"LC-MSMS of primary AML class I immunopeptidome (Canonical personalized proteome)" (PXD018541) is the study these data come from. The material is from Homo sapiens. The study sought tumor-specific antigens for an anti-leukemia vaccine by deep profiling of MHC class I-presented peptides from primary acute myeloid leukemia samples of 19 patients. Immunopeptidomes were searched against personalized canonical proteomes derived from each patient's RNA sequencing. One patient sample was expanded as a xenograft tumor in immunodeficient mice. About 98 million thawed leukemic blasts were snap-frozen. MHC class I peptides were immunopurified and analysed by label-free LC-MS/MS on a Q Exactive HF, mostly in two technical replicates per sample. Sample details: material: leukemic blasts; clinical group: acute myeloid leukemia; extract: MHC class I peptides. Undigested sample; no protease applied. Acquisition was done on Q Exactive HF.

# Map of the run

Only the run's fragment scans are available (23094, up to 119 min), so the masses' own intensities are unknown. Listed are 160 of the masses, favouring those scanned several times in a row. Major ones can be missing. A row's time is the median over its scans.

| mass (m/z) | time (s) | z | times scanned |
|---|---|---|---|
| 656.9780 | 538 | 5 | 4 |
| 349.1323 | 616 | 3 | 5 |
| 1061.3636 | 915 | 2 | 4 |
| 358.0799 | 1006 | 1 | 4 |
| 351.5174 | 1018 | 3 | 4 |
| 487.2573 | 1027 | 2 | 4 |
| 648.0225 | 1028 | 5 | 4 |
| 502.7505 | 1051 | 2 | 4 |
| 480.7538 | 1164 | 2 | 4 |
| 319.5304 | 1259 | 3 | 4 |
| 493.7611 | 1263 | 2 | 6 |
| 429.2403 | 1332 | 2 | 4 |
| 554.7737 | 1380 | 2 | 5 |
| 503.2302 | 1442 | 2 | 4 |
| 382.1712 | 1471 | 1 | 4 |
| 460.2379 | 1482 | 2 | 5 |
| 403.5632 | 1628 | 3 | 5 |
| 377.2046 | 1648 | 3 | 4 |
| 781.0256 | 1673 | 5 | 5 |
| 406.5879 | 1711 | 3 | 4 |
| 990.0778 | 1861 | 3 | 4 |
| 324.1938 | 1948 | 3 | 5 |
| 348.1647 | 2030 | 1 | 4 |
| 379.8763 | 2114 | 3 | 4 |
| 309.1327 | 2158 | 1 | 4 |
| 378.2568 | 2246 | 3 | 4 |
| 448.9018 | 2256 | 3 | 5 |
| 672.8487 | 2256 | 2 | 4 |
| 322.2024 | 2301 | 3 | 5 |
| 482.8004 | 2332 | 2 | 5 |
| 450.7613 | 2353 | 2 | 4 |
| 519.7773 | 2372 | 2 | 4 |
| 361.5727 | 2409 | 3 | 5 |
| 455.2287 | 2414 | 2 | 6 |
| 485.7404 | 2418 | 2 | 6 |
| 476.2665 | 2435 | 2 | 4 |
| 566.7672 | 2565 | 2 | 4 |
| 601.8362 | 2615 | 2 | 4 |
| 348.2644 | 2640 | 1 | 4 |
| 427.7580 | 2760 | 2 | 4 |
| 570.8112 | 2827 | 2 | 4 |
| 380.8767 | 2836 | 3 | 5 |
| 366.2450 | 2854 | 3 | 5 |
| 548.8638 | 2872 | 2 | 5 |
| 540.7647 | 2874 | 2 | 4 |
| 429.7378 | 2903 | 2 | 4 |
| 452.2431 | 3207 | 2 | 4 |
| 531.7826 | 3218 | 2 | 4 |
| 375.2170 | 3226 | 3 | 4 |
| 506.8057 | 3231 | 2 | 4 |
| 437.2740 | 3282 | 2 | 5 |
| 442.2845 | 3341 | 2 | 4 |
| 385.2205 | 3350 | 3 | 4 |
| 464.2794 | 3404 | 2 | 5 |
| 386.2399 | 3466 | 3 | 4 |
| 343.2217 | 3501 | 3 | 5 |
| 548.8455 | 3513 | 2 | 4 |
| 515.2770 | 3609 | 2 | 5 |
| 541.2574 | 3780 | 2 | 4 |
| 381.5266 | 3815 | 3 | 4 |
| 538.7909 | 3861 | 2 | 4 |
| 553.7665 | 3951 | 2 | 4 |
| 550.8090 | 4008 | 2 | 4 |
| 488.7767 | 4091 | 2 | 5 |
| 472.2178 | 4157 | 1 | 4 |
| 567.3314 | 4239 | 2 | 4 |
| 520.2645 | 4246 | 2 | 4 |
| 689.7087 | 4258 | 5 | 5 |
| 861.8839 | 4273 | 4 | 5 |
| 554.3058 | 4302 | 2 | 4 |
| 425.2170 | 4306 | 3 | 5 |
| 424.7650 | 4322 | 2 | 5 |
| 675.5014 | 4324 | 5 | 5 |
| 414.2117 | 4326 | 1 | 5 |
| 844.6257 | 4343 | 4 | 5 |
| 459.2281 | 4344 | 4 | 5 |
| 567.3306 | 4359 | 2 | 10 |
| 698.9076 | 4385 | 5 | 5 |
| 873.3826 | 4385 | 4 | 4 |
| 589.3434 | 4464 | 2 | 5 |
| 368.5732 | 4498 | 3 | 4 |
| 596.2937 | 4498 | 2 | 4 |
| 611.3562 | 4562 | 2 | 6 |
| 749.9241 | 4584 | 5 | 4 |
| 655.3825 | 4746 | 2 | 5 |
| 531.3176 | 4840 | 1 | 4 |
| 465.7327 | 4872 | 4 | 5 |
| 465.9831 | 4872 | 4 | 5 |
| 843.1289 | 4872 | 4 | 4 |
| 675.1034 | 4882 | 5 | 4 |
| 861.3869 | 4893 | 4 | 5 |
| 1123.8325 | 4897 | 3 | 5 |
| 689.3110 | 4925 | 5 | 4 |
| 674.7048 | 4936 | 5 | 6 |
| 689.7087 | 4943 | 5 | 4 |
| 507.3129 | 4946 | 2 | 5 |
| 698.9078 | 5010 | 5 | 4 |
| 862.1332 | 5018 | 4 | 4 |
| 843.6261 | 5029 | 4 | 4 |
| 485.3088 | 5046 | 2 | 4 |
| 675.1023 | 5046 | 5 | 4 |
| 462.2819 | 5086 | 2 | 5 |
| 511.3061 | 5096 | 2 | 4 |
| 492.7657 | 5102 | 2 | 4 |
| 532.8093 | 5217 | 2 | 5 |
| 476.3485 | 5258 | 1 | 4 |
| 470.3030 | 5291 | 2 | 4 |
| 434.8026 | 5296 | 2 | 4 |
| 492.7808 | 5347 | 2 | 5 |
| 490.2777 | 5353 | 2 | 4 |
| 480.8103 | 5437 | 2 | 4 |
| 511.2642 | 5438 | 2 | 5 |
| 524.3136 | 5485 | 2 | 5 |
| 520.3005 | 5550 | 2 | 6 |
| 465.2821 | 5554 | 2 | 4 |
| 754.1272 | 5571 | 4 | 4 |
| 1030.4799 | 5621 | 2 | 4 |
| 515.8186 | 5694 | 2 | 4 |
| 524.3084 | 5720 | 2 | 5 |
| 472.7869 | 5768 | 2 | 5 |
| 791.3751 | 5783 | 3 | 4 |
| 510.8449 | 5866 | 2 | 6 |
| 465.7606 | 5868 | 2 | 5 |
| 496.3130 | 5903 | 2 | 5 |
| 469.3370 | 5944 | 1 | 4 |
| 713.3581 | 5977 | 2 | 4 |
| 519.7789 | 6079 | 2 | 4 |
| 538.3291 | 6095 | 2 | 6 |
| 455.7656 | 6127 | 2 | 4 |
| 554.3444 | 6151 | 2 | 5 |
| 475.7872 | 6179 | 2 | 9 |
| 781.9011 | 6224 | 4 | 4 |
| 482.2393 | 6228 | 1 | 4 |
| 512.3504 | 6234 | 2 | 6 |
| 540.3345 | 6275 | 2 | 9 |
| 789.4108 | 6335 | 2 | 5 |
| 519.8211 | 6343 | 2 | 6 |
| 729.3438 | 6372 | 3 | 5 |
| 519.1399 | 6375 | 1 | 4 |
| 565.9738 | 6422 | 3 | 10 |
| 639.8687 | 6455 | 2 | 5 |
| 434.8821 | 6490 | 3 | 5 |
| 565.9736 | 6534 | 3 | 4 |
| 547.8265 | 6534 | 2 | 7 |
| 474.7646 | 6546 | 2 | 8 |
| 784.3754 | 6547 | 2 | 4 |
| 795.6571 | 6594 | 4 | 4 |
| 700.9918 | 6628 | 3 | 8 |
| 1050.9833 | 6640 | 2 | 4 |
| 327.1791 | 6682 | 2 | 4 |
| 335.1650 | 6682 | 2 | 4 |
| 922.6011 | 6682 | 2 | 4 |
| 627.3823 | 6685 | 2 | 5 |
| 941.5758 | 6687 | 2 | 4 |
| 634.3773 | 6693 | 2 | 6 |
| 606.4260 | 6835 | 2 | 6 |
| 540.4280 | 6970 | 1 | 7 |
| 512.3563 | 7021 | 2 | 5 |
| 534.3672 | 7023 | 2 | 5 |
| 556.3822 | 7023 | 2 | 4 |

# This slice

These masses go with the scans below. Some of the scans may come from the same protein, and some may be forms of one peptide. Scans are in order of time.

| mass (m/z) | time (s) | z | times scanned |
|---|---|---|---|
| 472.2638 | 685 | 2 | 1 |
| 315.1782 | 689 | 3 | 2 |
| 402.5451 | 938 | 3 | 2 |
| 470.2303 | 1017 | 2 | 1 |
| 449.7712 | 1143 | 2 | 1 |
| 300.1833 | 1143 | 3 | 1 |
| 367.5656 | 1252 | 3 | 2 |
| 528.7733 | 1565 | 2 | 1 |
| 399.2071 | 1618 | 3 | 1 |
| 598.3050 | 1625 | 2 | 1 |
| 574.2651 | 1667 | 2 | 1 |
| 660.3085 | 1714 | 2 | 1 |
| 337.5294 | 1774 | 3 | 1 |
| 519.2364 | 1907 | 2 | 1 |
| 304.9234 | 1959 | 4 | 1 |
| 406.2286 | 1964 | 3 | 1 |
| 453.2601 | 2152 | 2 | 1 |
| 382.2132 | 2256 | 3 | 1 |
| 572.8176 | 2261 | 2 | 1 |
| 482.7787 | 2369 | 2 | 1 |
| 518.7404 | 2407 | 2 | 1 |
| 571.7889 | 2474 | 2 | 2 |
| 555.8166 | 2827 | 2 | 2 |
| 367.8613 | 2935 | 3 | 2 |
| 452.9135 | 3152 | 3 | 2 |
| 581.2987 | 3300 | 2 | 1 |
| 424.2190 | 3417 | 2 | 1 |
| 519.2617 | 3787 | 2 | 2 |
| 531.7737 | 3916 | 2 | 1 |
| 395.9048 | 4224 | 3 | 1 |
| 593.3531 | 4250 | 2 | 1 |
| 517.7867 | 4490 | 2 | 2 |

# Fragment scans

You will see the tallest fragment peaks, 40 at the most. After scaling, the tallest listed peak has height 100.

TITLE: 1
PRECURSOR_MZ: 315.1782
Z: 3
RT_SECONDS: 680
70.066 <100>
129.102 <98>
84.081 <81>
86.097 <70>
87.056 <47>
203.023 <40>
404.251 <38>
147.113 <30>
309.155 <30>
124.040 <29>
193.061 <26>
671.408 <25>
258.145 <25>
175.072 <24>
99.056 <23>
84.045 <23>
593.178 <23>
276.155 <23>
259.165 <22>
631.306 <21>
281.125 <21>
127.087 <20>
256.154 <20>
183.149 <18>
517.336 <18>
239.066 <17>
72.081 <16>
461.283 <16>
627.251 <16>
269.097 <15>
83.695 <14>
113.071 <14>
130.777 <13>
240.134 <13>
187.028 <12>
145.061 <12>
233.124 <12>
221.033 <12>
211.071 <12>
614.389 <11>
Potential peptides:
1. NASGPIKEK (confidence 0.99)
What each peak is: 70.066 P immonium, 129.102 y_1-H2O, 84.081 K-NH3 immonium, 86.097 L/I immonium, 87.056 a_1, 404.251 y_3, 147.113 y_1, 671.408 y_6, 258.145 y_2-H2O, 84.045 E-H2O immonium, 276.155 y_2, 517.336 y_4, 614.389 y_5

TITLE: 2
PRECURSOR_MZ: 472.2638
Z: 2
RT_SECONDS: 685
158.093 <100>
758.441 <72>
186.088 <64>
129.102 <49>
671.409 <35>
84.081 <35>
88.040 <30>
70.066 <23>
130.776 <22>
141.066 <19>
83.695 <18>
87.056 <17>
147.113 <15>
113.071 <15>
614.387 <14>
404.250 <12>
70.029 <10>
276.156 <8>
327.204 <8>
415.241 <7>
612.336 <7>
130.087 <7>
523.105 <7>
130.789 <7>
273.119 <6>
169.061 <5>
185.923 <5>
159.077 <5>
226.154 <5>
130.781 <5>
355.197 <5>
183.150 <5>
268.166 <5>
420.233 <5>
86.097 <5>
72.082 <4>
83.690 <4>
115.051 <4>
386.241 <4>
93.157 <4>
The same neutral mass as scan 1, at another charge and at about the same time. Recurring here: that scan's y_1, y_2, y_3, y_5 and y_6.
Potential peptides:
1. NASGPIKEK (confidence 0.99)
What each peak is: 158.093 a_2, 758.441 y_7, 186.088 b_2, 129.102 y_1-H2O, 671.409 y_6, 84.081 K-NH3 immonium, 70.066 P immonium, 141.066 int(AS-H2O), 87.056 a_1, 147.113 y_1, 614.387 y_5, 404.250 y_3, 276.156 y_2, 327.204 y_6-H2O++, 415.241 y_8++, 130.087 y_1-NH3, 273.119 b_3, 169.061 b_2-NH3, 159.077 int(AS), 355.197 int(SGPI), 268.166 int(GPI), 86.097 L/I immonium, 386.241 y_3-H2O

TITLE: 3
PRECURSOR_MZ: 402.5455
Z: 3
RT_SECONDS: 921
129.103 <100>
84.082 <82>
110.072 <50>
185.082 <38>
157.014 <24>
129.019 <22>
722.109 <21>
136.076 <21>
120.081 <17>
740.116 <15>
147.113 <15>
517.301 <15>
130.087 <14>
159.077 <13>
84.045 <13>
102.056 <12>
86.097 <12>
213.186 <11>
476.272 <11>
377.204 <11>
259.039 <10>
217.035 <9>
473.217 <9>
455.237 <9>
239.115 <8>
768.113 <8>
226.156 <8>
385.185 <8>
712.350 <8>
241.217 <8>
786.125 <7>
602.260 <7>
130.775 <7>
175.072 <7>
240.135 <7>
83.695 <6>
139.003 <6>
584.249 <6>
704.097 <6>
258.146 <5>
Potential peptides:
1. HTYAEKVTEK (confidence 0.99)
What each peak is: 129.103 y_1-H2O, 84.082 K-NH3 immonium, 110.072 H immonium, 136.076 Y immonium, 147.113 y_1, 130.087 y_1-NH3, 84.045 E-H2O immonium, 102.056 E immonium, 476.272 y_4, 377.204 y_3, 473.217 b_4, 239.115 b_2, 712.350 b_6-H2O, 602.260 b_5, 584.249 b_5-H2O, 258.146 y_2-H2O

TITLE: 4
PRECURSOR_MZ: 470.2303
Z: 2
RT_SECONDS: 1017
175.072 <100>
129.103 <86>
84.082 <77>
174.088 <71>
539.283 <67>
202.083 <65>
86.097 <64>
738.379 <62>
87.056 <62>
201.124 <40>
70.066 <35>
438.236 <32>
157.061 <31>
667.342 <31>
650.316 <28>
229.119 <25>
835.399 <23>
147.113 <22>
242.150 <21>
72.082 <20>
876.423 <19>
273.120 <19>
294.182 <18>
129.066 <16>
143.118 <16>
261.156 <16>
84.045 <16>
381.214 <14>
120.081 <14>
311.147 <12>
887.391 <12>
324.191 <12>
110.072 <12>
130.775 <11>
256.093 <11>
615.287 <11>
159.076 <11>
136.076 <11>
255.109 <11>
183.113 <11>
Potential peptides:
1. NSAQTGSFK (confidence 0.99)
What each peak is: 129.103 y_1-H2O, 84.082 K-NH3 immonium, 174.088 a_2, 539.283 y_5, 202.083 b_2, 738.379 y_7, 87.056 a_1, 438.236 y_4, 667.342 y_6, 650.316 y_6-NH3, 147.113 y_1, 273.120 b_3, 294.182 y_2, 84.045 Q-NH3 immonium, 381.214 y_3, 120.081 F immonium, 256.093 b_3-NH3, 159.076 int(SA), 255.109 b_3-H2O

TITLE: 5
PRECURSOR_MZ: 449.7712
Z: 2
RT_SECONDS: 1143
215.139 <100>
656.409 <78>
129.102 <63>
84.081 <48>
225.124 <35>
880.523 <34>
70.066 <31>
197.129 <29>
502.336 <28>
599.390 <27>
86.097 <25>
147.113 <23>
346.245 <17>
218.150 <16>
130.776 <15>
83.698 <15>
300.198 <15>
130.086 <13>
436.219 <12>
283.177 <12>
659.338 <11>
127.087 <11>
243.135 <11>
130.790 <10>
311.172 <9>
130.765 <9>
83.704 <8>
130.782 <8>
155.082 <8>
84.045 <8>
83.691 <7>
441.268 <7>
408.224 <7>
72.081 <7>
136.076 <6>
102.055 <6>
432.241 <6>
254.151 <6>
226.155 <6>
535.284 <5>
Potential peptides:
1. ELGPGVKAK (confidence 0.99)
What each peak is: 215.139 a_2, 656.409 y_7, 129.102 y_1-H2O, 84.081 K-NH3 immonium, 225.124 b_2-H2O, 70.066 P immonium, 502.336 y_5, 599.390 y_6, 86.097 L/I immonium, 147.113 y_1, 346.245 y_3, 218.150 y_2, 300.198 y_6++, 130.086 y_1-NH3, 436.219 b_5-H2O, 127.087 int(GP-CO), 243.135 b_2, 311.172 int(GPGV), 155.082 int(GP), 84.045 E-H2O immonium, 72.081 V immonium, 102.055 a_1, 254.151 int(PGV), 535.284 b_6-H2O

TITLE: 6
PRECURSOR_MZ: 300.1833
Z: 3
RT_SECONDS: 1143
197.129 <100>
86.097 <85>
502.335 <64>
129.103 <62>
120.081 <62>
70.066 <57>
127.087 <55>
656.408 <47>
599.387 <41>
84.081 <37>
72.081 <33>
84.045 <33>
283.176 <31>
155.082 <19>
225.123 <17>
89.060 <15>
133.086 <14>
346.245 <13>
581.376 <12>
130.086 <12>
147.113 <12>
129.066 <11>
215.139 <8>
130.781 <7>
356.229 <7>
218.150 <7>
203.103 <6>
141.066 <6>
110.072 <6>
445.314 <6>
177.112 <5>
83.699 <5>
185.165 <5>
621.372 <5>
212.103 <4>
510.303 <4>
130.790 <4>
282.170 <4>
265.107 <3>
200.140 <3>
Same neutral mass as scan 5, in a different charge state and at about the same time. The peaks in common include that scan's y_1, y_2, y_3, y_5, y_6 and y_7.
Potential peptides:
1. ELGPGVKAK (confidence 0.99)
What each peak is: 86.097 L/I immonium, 502.335 y_5, 129.103 y_1-H2O, 70.066 P immonium, 127.087 int(GP-CO), 656.408 y_7, 599.387 y_6, 84.081 K-NH3 immonium, 72.081 V immonium, 84.045 E-H2O immonium, 155.082 int(GP), 225.123 b_2-H2O, 346.245 y_3, 130.086 y_1-NH3, 147.113 y_1, 215.139 a_2, 356.229 int(GVKA), 218.150 y_2, 445.314 y_4, 212.103 int(GPG), 200.140 y_2-H2O

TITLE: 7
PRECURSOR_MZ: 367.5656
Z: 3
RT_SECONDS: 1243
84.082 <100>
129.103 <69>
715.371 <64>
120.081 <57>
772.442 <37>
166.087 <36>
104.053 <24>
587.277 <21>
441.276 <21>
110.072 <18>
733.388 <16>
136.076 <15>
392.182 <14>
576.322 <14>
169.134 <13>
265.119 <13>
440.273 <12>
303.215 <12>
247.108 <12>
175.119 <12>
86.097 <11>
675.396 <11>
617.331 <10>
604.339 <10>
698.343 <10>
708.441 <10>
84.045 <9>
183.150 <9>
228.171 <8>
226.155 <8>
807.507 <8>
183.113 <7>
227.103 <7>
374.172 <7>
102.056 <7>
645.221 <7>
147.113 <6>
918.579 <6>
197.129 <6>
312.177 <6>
Potential peptides:
1. KVKKPKPEF (confidence 0.99)
What each peak is: 84.082 K-NH3 immonium, 120.081 F immonium, 166.087 y_1, 392.182 y_3, 617.331 y_5, 84.045 E-H2O immonium, 228.171 b_2, 374.172 y_3-H2O, 102.056 E immonium, 918.579 b_8-NH3

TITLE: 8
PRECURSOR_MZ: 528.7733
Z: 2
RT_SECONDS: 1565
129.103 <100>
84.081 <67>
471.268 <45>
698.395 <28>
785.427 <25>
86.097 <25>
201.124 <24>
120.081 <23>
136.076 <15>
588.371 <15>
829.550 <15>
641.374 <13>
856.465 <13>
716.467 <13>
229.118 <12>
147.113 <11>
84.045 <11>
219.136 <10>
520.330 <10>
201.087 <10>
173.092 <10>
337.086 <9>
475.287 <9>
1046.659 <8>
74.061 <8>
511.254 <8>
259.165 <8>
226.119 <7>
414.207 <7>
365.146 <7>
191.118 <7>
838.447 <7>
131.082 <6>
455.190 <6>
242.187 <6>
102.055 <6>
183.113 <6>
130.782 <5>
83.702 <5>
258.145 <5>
Potential peptides:
1. EAASGGLPQAR (confidence 0.99)
What each peak is: 471.268 y_4, 698.395 y_7, 785.427 y_8, 86.097 L/I immonium, 641.374 y_6, 856.465 y_9, 84.045 E-H2O immonium, 201.087 b_2, 173.092 a_2, 838.447 y_9-H2O, 455.190 b_6-H2O, 102.055 a_1

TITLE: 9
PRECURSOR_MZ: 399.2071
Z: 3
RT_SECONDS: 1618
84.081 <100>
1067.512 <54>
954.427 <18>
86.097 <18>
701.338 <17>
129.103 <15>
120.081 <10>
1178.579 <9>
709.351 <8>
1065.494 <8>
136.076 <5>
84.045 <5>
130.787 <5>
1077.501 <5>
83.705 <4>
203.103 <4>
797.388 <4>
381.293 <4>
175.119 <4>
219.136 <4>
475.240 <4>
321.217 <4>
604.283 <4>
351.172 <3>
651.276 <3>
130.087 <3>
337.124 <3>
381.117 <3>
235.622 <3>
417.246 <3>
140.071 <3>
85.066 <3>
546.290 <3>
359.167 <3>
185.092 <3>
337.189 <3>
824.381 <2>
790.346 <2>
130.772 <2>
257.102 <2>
Potential peptides:
1. KSRDYEREI (confidence 0.99)
What each peak is: 84.081 K-NH3 immonium, 1067.512 y_8, 86.097 L/I immonium, 709.351 y_5, 136.076 Y immonium, 84.045 E-H2O immonium, 235.622 b_4-NH3++, 417.246 y_3, 546.290 y_4, 359.167 int(SRD), 824.381 y_6

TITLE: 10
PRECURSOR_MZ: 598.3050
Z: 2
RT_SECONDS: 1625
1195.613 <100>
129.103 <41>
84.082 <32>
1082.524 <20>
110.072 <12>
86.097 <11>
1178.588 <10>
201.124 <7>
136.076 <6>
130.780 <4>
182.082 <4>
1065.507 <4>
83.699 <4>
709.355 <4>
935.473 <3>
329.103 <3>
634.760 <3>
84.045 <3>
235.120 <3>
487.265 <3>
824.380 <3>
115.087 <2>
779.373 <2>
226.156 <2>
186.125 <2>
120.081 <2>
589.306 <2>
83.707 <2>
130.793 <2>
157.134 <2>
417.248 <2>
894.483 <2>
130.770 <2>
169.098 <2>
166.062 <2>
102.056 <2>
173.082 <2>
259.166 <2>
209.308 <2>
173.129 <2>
The same neutral mass as scan 9, at another charge and at about the same time. Shared peaks include that scan's y_3, y_5 and y_6.
Potential peptides:
1. KSRDYEREI (confidence 0.90)
What each peak is: 1195.613 parent, 84.082 K-NH3 immonium, 86.097 L/I immonium, 136.076 Y immonium, 709.355 y_5, 935.473 b_7, 84.045 E-H2O immonium, 487.265 b_4, 824.380 y_6, 779.373 b_6, 589.306 parent-H2O++, 417.248 y_3, 102.056 E immonium

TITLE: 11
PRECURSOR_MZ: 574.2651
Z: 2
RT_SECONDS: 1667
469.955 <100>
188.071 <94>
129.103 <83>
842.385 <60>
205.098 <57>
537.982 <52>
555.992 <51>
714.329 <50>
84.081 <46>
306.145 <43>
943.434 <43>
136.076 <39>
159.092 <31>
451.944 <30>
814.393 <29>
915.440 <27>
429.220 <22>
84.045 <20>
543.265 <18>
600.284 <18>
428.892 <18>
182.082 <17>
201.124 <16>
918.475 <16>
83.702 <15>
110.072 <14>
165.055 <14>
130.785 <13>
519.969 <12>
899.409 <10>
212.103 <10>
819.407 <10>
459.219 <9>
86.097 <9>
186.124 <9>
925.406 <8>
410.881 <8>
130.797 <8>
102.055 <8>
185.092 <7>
Potential peptides:
1. RSGQNGNQTW (confidence 0.99)
What each peak is: 842.385 b_8, 205.098 y_1, 714.329 b_7, 306.145 y_2, 943.434 b_9, 159.092 W immonium, 814.393 a_8, 915.440 a_9, 429.220 b_4, 84.045 Q-NH3 immonium, 543.265 b_5, 600.284 b_6

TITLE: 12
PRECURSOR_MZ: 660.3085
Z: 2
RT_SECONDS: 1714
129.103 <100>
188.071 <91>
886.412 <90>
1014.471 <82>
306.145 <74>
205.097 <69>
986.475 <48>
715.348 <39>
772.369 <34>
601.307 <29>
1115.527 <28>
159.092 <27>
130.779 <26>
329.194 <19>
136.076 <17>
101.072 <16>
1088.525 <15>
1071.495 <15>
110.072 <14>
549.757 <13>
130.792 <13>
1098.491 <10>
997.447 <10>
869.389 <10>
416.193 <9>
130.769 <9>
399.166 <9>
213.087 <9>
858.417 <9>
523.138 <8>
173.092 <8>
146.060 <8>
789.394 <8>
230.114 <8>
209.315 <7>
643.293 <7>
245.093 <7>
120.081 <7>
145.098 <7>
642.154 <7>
Compared with scan 11, this peptide measures about 172.09 Da heavier. The peaks in common include scan 11's y_1 and y_2. Shifted by that mass: that scan's b_4 to 601.307 (b_6 here), b_5 to 715.348 (b_7 here), b_6 to 772.369 (b_8 here), b_7 to 886.412 (b_9 here), b_8 to 1014.471 (b_10 here).
Potential peptides:
1. ATRSGQNGNQTW (confidence 0.99)
What each peak is: 886.412 b_9, 1014.471 b_10, 306.145 y_2, 205.097 y_1, 986.475 a_10, 715.348 b_7, 772.369 b_8, 601.307 b_6, 1115.527 b_11, 159.092 W immonium, 329.194 b_3, 101.072 Q immonium, 1098.491 b_11-NH3, 997.447 b_10-NH3, 869.389 b_9-NH3, 416.193 y_3-H2O, 858.417 a_9, 173.092 b_2, 230.114 int(QT), 145.098 a_2

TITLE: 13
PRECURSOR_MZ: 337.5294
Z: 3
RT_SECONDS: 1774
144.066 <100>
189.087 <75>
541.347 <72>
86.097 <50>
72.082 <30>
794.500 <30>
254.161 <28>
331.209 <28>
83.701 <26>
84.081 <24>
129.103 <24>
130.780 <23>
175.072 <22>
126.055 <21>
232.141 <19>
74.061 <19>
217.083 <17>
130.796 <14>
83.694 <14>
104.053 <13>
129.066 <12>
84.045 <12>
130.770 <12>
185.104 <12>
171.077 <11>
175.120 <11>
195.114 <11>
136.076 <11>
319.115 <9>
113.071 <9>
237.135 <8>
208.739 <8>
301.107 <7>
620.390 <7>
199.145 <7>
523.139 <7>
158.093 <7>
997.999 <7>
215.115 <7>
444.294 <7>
Potential peptides:
1. DTPRPLVGR (confidence 0.99)
What each peak is: 189.087 a_2, 541.347 y_5, 86.097 L/I immonium, 72.082 V immonium, 794.500 y_7, 254.161 int(PR), 331.209 y_3, 232.141 y_2, 74.061 T immonium, 217.083 b_2, 175.120 y_1, 620.390 int(PRPLVG), 158.093 y_1-NH3, 215.115 y_2-NH3, 444.294 y_4

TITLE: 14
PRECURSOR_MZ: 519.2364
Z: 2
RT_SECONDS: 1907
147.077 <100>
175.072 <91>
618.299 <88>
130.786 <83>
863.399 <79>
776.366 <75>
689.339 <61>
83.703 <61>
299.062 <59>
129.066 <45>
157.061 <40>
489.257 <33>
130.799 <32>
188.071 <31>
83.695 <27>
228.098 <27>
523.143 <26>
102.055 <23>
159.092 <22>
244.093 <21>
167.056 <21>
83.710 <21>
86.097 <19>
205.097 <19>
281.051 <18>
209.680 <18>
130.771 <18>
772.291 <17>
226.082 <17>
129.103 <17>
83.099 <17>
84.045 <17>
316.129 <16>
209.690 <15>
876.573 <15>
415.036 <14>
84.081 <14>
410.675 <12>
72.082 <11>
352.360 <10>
Potential peptides:
1. SSSSAERQW (confidence 0.99)
What each peak is: 147.077 a_2, 175.072 b_2, 618.299 y_4, 863.399 y_7, 776.366 y_6, 689.339 y_5, 157.061 b_2-H2O, 489.257 y_3, 102.055 E immonium, 159.092 W immonium, 244.093 b_3-H2O, 205.097 y_1, 84.045 E-H2O immonium, 316.129 y_2-NH3

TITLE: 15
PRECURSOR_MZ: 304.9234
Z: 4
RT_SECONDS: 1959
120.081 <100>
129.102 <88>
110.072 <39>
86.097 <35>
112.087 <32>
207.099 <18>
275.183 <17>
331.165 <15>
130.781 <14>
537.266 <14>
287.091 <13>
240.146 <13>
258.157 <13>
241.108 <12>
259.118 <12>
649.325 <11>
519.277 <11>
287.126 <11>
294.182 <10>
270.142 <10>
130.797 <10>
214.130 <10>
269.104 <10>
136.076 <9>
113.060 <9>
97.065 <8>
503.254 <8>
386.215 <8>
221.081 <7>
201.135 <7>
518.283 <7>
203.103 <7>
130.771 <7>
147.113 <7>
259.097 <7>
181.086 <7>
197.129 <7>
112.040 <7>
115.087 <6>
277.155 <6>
Potential peptides:
1. RTQIRHMKF (confidence 0.90)
What each peak is: 120.081 F immonium, 110.072 H immonium, 86.097 L/I immonium, 112.087 R-NH3 immonium, 240.146 b_2-H2O, 258.157 b_2, 294.182 y_2, 386.215 b_3, 277.155 y_2-NH3

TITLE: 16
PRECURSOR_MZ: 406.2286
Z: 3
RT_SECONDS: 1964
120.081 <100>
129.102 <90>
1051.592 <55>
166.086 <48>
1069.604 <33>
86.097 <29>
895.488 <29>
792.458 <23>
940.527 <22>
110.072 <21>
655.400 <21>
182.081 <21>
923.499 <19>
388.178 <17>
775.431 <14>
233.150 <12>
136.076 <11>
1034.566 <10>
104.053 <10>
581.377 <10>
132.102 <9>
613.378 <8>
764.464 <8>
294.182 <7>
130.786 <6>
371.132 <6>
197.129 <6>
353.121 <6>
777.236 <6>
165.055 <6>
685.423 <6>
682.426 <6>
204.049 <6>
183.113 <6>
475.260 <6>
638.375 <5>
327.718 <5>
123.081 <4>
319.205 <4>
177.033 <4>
Potential peptides:
1. RTQIRHMKF (confidence 0.95)
What each peak is: 120.081 F immonium, 1051.592 b_8, 166.086 y_1, 86.097 L/I immonium, 792.458 b_6, 110.072 H immonium, 655.400 b_5, 923.499 b_7, 775.431 b_6-NH3, 1034.566 b_8-NH3, 104.053 M immonium, 764.464 a_6, 294.182 y_2, 638.375 b_5-NH3

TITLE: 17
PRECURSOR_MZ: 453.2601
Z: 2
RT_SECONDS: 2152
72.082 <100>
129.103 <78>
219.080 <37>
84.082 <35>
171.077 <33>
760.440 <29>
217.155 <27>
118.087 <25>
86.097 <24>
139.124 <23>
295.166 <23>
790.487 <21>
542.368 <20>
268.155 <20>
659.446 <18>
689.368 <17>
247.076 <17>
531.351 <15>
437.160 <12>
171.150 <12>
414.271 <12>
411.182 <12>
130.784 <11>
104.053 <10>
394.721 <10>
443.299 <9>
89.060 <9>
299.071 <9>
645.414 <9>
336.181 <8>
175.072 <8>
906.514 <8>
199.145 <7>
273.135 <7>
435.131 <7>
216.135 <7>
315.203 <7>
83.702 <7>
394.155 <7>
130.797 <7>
Potential peptides:
1. DMKSKVVV (confidence 0.99)
What each peak is: 72.082 V immonium, 219.080 a_2, 84.082 K-NH3 immonium, 217.155 y_2, 118.087 y_1, 790.487 y_7, 659.446 y_6, 689.368 b_6, 247.076 b_2, 531.351 y_5, 414.271 int(SKVV), 104.053 M immonium, 394.721 b_7++, 443.299 int(KSKV), 336.181 b_6-H2O++, 199.145 y_2-H2O, 216.135 int(KS), 315.203 int(SKV)

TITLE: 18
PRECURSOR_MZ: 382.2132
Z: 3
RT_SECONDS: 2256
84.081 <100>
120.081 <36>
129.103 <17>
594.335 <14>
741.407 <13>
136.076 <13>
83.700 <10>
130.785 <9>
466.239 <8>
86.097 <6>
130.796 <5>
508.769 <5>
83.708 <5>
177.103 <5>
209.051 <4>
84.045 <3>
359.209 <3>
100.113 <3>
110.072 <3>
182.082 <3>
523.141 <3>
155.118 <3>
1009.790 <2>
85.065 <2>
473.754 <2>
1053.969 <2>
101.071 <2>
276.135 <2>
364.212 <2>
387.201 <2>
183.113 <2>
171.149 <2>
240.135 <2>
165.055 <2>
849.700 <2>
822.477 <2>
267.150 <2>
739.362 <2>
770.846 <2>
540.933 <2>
Potential peptides:
1. KAGFFKRQY (confidence 0.99)
What each peak is: 84.081 K-NH3 immonium, 120.081 b_3-H2O++, 594.335 y_4, 741.407 y_5, 136.076 Y immonium, 466.239 y_3, 508.769 y_8++, 84.045 Q-NH3 immonium, 182.082 y_1, 101.071 Q immonium, 276.135 int(AGF), 387.201 b_4-NH3, 183.113 b_2-NH3, 240.135 b_3-NH3, 267.150 b_5-H2O++

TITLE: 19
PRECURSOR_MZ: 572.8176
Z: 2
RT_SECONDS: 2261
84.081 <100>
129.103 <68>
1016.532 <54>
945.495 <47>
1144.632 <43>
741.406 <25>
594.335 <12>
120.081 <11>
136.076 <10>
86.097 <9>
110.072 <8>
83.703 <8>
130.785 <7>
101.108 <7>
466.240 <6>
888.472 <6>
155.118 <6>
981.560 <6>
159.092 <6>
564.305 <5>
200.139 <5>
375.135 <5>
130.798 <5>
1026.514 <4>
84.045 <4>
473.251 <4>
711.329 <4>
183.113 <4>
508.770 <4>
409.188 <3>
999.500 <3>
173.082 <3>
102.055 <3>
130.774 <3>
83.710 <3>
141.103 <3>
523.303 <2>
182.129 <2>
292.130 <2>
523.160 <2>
Same neutral mass as scan 18, at another charge and at about the same time. The peaks in common include that scan's y_3, y_4, y_5 and y_8++.
Potential peptides:
1. KAGFFKRQY (confidence 0.99)
What each peak is: 84.081 K-NH3 immonium, 1016.532 y_8, 945.495 y_7, 1144.632 parent, 741.406 y_5, 594.335 y_4, 120.081 F immonium, 136.076 Y immonium, 101.108 a_1, 466.240 y_3, 888.472 y_6, 564.305 parent-NH3++, 200.139 b_2, 84.045 Q-NH3 immonium, 473.251 y_7++, 183.113 b_2-NH3, 508.770 y_8++, 999.500 y_8-NH3, 182.129 b_2-H2O, 292.130 y_2-H2O

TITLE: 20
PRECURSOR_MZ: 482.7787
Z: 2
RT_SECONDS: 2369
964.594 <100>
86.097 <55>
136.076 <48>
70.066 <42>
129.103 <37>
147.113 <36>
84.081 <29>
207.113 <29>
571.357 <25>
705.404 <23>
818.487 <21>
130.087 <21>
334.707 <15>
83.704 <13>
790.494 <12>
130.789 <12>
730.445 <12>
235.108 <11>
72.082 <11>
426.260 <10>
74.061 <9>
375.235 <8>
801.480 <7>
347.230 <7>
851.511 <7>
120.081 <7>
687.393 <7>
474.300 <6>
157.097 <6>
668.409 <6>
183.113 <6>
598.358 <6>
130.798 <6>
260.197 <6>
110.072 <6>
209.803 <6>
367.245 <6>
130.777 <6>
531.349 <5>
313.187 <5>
Potential peptides:
1. YAAQLAVTK (confidence 0.99)
What each peak is: 86.097 L/I immonium, 136.076 Y immonium, 129.103 y_1-H2O, 147.113 y_1, 84.081 K-NH3 immonium, 207.113 a_2, 130.087 y_1-NH3, 730.445 y_7, 235.108 b_2, 72.082 V immonium, 74.061 T immonium, 801.480 y_8, 347.230 y_3, 531.349 y_5, 313.187 int(AQL)

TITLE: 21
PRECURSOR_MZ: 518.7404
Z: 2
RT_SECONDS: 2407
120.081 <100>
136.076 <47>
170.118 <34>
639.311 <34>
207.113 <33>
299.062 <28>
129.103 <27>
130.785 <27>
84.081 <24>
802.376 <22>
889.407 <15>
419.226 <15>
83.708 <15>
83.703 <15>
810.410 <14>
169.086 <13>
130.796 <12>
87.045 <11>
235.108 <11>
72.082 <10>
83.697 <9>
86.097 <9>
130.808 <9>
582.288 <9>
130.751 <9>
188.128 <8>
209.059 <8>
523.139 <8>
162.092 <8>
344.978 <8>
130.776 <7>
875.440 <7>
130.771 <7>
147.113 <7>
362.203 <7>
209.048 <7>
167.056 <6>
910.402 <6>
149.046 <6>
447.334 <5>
Potential peptides:
1. FSYGYGGTGK (confidence 0.99)
What each peak is: 120.081 F immonium, 136.076 Y immonium, 639.311 y_7, 207.113 a_2, 129.103 y_1-H2O, 84.081 K-NH3 immonium, 802.376 y_8, 889.407 y_9, 419.226 y_5, 235.108 b_2, 582.288 y_6, 147.113 y_1, 362.203 y_4

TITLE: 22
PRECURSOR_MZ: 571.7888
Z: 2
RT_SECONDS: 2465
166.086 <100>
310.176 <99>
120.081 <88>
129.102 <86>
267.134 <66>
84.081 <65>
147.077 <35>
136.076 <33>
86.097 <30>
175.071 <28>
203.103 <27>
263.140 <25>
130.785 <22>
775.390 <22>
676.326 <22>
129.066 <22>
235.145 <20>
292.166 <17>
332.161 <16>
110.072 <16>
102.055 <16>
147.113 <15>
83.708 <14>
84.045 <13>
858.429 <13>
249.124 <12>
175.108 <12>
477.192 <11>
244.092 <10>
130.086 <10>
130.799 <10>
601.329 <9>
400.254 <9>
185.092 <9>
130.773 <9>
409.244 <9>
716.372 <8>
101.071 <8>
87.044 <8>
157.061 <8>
Potential peptides:
1. SSSNTKAVTTF (confidence 0.99)
What each peak is: 166.086 y_1, 120.081 F immonium, 267.134 y_2, 84.081 K-NH3 immonium, 147.077 a_2, 175.071 b_2, 775.390 b_8, 676.326 b_7, 858.429 b_9-H2O, 249.124 y_2-H2O, 477.192 b_5, 244.092 b_3-H2O, 400.254 int(TKAV), 157.061 b_2-H2O

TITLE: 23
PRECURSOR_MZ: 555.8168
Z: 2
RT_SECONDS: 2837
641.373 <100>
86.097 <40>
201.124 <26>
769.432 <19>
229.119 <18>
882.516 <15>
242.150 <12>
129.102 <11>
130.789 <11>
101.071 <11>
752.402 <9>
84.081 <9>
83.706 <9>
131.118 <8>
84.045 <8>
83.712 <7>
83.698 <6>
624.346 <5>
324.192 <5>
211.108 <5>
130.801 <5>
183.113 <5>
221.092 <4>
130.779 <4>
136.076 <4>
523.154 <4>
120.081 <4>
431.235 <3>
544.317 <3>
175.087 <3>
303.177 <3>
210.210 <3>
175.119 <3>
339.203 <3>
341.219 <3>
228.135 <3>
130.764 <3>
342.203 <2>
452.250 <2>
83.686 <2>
Potential peptides:
1. EVLQPLQQR (confidence 0.99)
What each peak is: 641.373 y_5, 86.097 L/I immonium, 201.124 a_2, 769.432 y_6, 229.119 b_2, 882.516 y_7, 242.150 int(LQ), 101.071 Q immonium, 752.402 y_6-NH3, 84.045 E-H2O immonium, 624.346 y_5-NH3, 324.192 b_3-H2O, 211.108 b_2-H2O, 431.235 y_3, 544.317 y_4, 303.177 y_2, 175.119 y_1, 339.203 int(LQP), 341.219 int(VLQ), 342.203 b_3, 452.250 b_4-H2O

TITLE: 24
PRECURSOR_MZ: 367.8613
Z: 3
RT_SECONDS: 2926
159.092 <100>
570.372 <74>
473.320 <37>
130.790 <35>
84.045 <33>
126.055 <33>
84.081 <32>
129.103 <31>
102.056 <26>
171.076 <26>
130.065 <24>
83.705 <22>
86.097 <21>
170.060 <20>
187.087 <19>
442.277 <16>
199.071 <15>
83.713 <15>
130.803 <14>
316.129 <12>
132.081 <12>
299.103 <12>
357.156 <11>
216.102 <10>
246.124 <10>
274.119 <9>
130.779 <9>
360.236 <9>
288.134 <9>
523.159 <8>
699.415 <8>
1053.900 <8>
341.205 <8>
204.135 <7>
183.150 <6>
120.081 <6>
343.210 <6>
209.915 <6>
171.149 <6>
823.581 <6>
Potential peptides:
1. ESWEPLRGK (confidence 0.99)
What each peak is: 159.092 W immonium, 570.372 y_5, 473.320 y_4, 84.045 E-H2O immonium, 84.081 K-NH3 immonium, 129.103 y_1-H2O, 102.056 a_1, 86.097 L/I immonium, 199.071 b_2-H2O, 316.129 int(WE), 246.124 int(SW-CO), 274.119 int(SW), 360.236 y_3, 288.134 int(WE-CO), 699.415 y_6, 341.205 y_6-H2O++, 204.135 y_2, 343.210 y_3-NH3

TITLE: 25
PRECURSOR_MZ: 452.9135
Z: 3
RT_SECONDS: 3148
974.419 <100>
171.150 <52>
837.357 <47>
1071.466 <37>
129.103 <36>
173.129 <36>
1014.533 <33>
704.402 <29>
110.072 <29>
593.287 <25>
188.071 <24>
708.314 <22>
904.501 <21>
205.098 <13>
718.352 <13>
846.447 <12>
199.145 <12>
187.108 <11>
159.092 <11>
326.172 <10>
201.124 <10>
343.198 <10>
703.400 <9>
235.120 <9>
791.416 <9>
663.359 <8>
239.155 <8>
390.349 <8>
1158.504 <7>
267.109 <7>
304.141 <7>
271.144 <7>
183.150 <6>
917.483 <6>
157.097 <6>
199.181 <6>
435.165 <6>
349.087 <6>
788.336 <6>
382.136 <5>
Potential peptides:
1. KVDPAKDRELW (confidence 0.99)
What each peak is: 1014.533 y_8, 205.098 y_1, 718.352 y_5, 846.447 y_6, 159.092 W immonium, 326.172 b_3-NH3, 343.198 b_3, 917.483 y_7
Probably mixed in: VVSPHEDMRTW, charge 3, m/z 452.88; its peaks: 199.145 b_2, 593.287 y_4, 708.314 y_5, 837.357 y_6, 974.419 y_7, 1071.466 y_8, 1158.504 y_9

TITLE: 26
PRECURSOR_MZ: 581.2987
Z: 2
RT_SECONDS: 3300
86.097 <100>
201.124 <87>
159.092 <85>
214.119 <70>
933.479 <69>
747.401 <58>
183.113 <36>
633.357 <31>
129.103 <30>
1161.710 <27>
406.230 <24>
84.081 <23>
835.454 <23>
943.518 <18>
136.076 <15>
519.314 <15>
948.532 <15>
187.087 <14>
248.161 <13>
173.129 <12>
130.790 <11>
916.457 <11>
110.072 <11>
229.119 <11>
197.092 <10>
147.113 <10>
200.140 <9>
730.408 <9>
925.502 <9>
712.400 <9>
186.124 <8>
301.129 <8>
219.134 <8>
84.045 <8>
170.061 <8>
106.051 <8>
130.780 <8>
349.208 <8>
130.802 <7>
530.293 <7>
Potential peptides:
1. EVWNNLGTTK (confidence 0.99)
What each peak is: 86.097 L/I immonium, 201.124 a_2, 159.092 W immonium, 933.479 y_8, 747.401 y_7, 633.357 y_6, 129.103 y_1-H2O, 406.230 y_4, 84.081 K-NH3 immonium, 519.314 y_5, 248.161 y_2, 916.457 y_8-NH3, 229.119 b_2, 147.113 y_1, 301.129 int(WN), 84.045 E-H2O immonium, 349.208 y_3

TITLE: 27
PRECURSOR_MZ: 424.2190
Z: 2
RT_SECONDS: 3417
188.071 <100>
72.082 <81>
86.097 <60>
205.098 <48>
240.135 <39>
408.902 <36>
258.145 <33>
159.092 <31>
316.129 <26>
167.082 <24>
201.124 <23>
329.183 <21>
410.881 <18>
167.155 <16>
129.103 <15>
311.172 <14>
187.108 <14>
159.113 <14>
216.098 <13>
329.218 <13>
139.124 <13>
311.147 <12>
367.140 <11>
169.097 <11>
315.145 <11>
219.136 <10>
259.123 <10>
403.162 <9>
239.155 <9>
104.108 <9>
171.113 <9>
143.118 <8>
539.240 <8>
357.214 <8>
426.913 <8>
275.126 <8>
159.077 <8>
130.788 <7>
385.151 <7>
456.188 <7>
Potential peptides:
1. VSAVASQW (confidence 0.98)
What each peak is: 72.082 V immonium, 205.098 y_1, 240.135 b_3-H2O, 258.145 b_3, 159.092 W immonium, 316.129 y_2-NH3, 329.183 int(SAVA), 187.108 b_2, 159.113 a_2, 329.218 a_4, 169.097 b_2-H2O, 315.145 y_2-H2O, 403.162 y_3-NH3, 357.214 b_4

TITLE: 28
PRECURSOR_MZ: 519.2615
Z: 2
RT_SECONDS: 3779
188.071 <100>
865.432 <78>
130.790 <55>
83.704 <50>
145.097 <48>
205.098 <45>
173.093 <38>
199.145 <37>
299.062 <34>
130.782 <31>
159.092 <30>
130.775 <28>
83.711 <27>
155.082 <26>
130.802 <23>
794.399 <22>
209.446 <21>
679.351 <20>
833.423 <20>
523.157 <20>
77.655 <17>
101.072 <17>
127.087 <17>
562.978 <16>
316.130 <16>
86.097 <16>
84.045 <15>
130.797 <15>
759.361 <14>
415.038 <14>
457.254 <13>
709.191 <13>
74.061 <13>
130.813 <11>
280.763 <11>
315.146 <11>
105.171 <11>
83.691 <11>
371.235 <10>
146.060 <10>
Potential peptides:
1. ATAGRFTQW (confidence 0.99)
What each peak is: 865.432 y_7, 145.097 a_2, 205.098 y_1, 173.093 b_2, 159.092 W immonium, 155.082 b_2-H2O, 794.399 y_6, 833.423 b_8, 101.072 Q immonium, 316.130 y_2-NH3, 84.045 Q-NH3 immonium, 457.254 b_5, 74.061 T immonium, 315.146 y_2-H2O

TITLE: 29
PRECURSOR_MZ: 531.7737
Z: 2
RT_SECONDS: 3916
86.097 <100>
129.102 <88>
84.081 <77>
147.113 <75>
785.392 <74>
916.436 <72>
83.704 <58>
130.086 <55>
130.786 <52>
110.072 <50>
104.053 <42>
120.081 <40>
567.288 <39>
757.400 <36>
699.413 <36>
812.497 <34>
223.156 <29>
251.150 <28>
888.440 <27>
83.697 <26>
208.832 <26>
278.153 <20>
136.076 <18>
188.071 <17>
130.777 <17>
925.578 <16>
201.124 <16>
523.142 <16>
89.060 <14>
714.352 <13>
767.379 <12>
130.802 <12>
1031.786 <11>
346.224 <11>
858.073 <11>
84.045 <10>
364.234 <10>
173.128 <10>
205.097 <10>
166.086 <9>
Potential peptides:
1. (pyro)-QALDRFAMK (confidence 0.98)
What each peak is: 86.097 L/I immonium, 129.102 y_1-H2O, 84.081 K-NH3 immonium, 147.113 y_1, 785.392 b_7, 916.436 b_8, 130.086 y_1-NH3, 104.053 M immonium, 120.081 F immonium, 567.288 b_5, 757.400 a_7, 888.440 a_8, 278.153 y_2, 714.352 b_6, 767.379 y_6, 84.045 a_1

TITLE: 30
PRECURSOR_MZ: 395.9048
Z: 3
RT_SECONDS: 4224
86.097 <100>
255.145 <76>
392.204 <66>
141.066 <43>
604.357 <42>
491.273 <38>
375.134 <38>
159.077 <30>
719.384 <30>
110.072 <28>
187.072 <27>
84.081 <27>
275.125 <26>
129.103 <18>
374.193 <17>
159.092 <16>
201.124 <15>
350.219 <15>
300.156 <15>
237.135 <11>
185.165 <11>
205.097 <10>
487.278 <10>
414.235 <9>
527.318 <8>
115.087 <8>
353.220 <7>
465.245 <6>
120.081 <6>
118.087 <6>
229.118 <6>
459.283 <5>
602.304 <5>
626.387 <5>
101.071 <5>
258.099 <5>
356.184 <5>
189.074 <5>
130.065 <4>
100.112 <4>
Potential peptides:
1. KAVDIVKQVW (confidence 0.90)
What each peak is: 86.097 L/I immonium, 84.081 K-NH3 immonium, 159.092 W immonium, 205.097 y_1, 414.235 b_4, 527.318 b_5, 626.387 b_6, 101.071 Q immonium

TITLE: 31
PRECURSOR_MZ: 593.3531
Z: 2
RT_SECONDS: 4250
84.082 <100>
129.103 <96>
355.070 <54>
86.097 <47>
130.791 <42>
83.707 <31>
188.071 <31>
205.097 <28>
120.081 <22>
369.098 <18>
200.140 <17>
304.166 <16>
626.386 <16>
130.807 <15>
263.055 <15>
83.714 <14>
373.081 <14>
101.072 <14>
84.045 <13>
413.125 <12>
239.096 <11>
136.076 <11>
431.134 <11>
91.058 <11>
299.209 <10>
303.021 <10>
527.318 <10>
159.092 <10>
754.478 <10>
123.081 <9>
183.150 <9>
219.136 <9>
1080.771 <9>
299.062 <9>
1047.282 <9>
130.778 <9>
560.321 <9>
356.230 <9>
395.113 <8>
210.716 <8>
The same neutral mass as scan 30, in a different charge state and at about the same time. Shared peaks include scan 30's b_5, b_6 and y_1.
Potential peptides:
1. KAVDIVKQVW (confidence 0.99)
What each peak is: 84.082 K-NH3 immonium, 86.097 L/I immonium, 205.097 y_1, 200.140 b_2, 304.166 y_2, 626.386 b_6, 101.072 Q immonium, 84.045 Q-NH3 immonium, 299.209 b_3, 527.318 b_5, 159.092 W immonium, 754.478 b_7, 560.321 y_4, 356.230 int(VKQ)

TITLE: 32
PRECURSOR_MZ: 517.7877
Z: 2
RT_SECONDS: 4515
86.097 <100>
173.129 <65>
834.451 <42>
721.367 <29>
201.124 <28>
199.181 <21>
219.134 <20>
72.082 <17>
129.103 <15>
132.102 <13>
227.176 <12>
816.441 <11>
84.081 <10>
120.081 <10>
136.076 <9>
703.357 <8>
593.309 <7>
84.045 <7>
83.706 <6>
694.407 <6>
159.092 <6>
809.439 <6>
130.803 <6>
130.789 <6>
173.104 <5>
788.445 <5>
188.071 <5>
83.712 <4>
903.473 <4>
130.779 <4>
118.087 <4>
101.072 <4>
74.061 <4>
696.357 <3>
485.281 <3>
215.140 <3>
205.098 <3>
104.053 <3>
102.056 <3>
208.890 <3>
Potential peptides:
1. SLLQRSMSL (confidence 0.99)
What each peak is: 86.097 L/I immonium, 173.129 a_2, 834.451 y_7, 721.367 y_6, 201.124 b_2, 199.181 int(LL-CO), 219.134 y_2, 132.102 y_1, 227.176 int(LL), 816.441 b_7, 703.357 y_6-H2O, 593.309 y_5, 84.045 Q-NH3 immonium, 788.445 a_7, 903.473 b_8, 101.072 Q immonium, 485.281 int(LQRS), 104.053 M immonium

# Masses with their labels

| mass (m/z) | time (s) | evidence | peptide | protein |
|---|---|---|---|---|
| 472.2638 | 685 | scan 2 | NASGPIKEK | HELLS |
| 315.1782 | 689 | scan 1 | NASGPIKEK | HELLS |
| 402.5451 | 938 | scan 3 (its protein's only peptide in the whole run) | HTYAEKVTEK | ZFYVE26 (rests on one peptide) |
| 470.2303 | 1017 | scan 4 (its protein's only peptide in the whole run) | NSAQTGSFK | ATP5MG (rests on one peptide) |
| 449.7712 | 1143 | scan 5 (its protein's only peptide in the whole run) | ELGPGVKAK | FMNL1 (rests on one peptide) |
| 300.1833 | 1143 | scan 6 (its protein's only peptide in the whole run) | ELGPGVKAK | FMNL1 (rests on one peptide) |
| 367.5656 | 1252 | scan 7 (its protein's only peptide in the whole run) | KVKKPKPEF | DNAJC1 (rests on one peptide) |
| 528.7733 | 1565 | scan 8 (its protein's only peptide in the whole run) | EAASGGLPQAR | XBP1 (rests on one peptide) |
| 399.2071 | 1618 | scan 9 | KSRDYEREI | HELLS |
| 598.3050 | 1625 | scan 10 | KSRDYEREI | HELLS |
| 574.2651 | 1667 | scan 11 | RSGQNGNQTW | RNF6 |
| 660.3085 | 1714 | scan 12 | ATRSGQNGNQTW | RNF6 |
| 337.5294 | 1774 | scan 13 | DTPRPLVGR | MTOR |
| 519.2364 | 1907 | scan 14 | SSSSAERQW | TNS3 |
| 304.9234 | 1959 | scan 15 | RTQIRHMKF | CBX6 |
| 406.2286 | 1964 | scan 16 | RTQIRHMKF | CBX6 |
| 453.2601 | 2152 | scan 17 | DMKSKVVV | NAP1L4 |
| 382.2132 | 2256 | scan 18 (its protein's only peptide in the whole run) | KAGFFKRQY | ITGA4 (rests on one peptide) |
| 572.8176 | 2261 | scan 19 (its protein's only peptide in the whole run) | KAGFFKRQY | ITGA4 (rests on one peptide) |
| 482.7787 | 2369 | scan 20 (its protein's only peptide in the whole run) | YAAQLAVTK | UBR7 (rests on one peptide) |
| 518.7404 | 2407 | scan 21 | FSYGYGGTGK | HNRNPUL1 |
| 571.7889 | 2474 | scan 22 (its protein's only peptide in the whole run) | SSSNTKAVTTF | MYCN (rests on one peptide) |
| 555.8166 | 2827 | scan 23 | EVLQPLQQR | XPO4 |
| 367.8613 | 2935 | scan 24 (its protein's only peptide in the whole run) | ESWEPLRGK | FTSJ3 (rests on one peptide) |
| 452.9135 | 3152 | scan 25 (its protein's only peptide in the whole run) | KVDPAKDRELW | GAS7 (rests on one peptide) |
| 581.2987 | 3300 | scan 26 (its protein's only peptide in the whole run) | EVWNNLGTTK | SLC35B4 (rests on one peptide) |
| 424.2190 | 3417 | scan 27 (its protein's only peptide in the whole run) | VSAVASQW | OSBPL1A (or a close relative) (rests on one peptide) |
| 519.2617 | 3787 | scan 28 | ATAGRFTQW | CYBA |
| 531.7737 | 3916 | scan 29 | (pyro)-QALDRFAMK | TNS3 (or a close relative) |
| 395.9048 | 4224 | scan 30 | KAVDIVKQVW | PARP14 |
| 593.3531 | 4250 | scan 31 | KAVDIVKQVW | PARP14 |
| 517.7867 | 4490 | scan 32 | SLLQRSMSL | PI4KA (or a close relative) |

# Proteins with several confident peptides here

- Scans 1, 2, 9 and 10: 2 peptides of Lymphoid-specific helicase (HELLS, Q9NRZ9). These scans cover residues 776-784 and 811-819 of its 838 residues.
- Scans 11 and 12: 2 peptides of E3 ubiquitin-protein ligase RNF6 (RNF6, Q9Y252). These scans cover residues 123-134 of its 685 residues.
- Scans 14 and 29: 2 peptides of Tensin-3 (TNS3, Q68CZ2). These scans cover residues 133-141 and 941-949 of its 1445 residues. 1 of the peptides could also come from a close relative.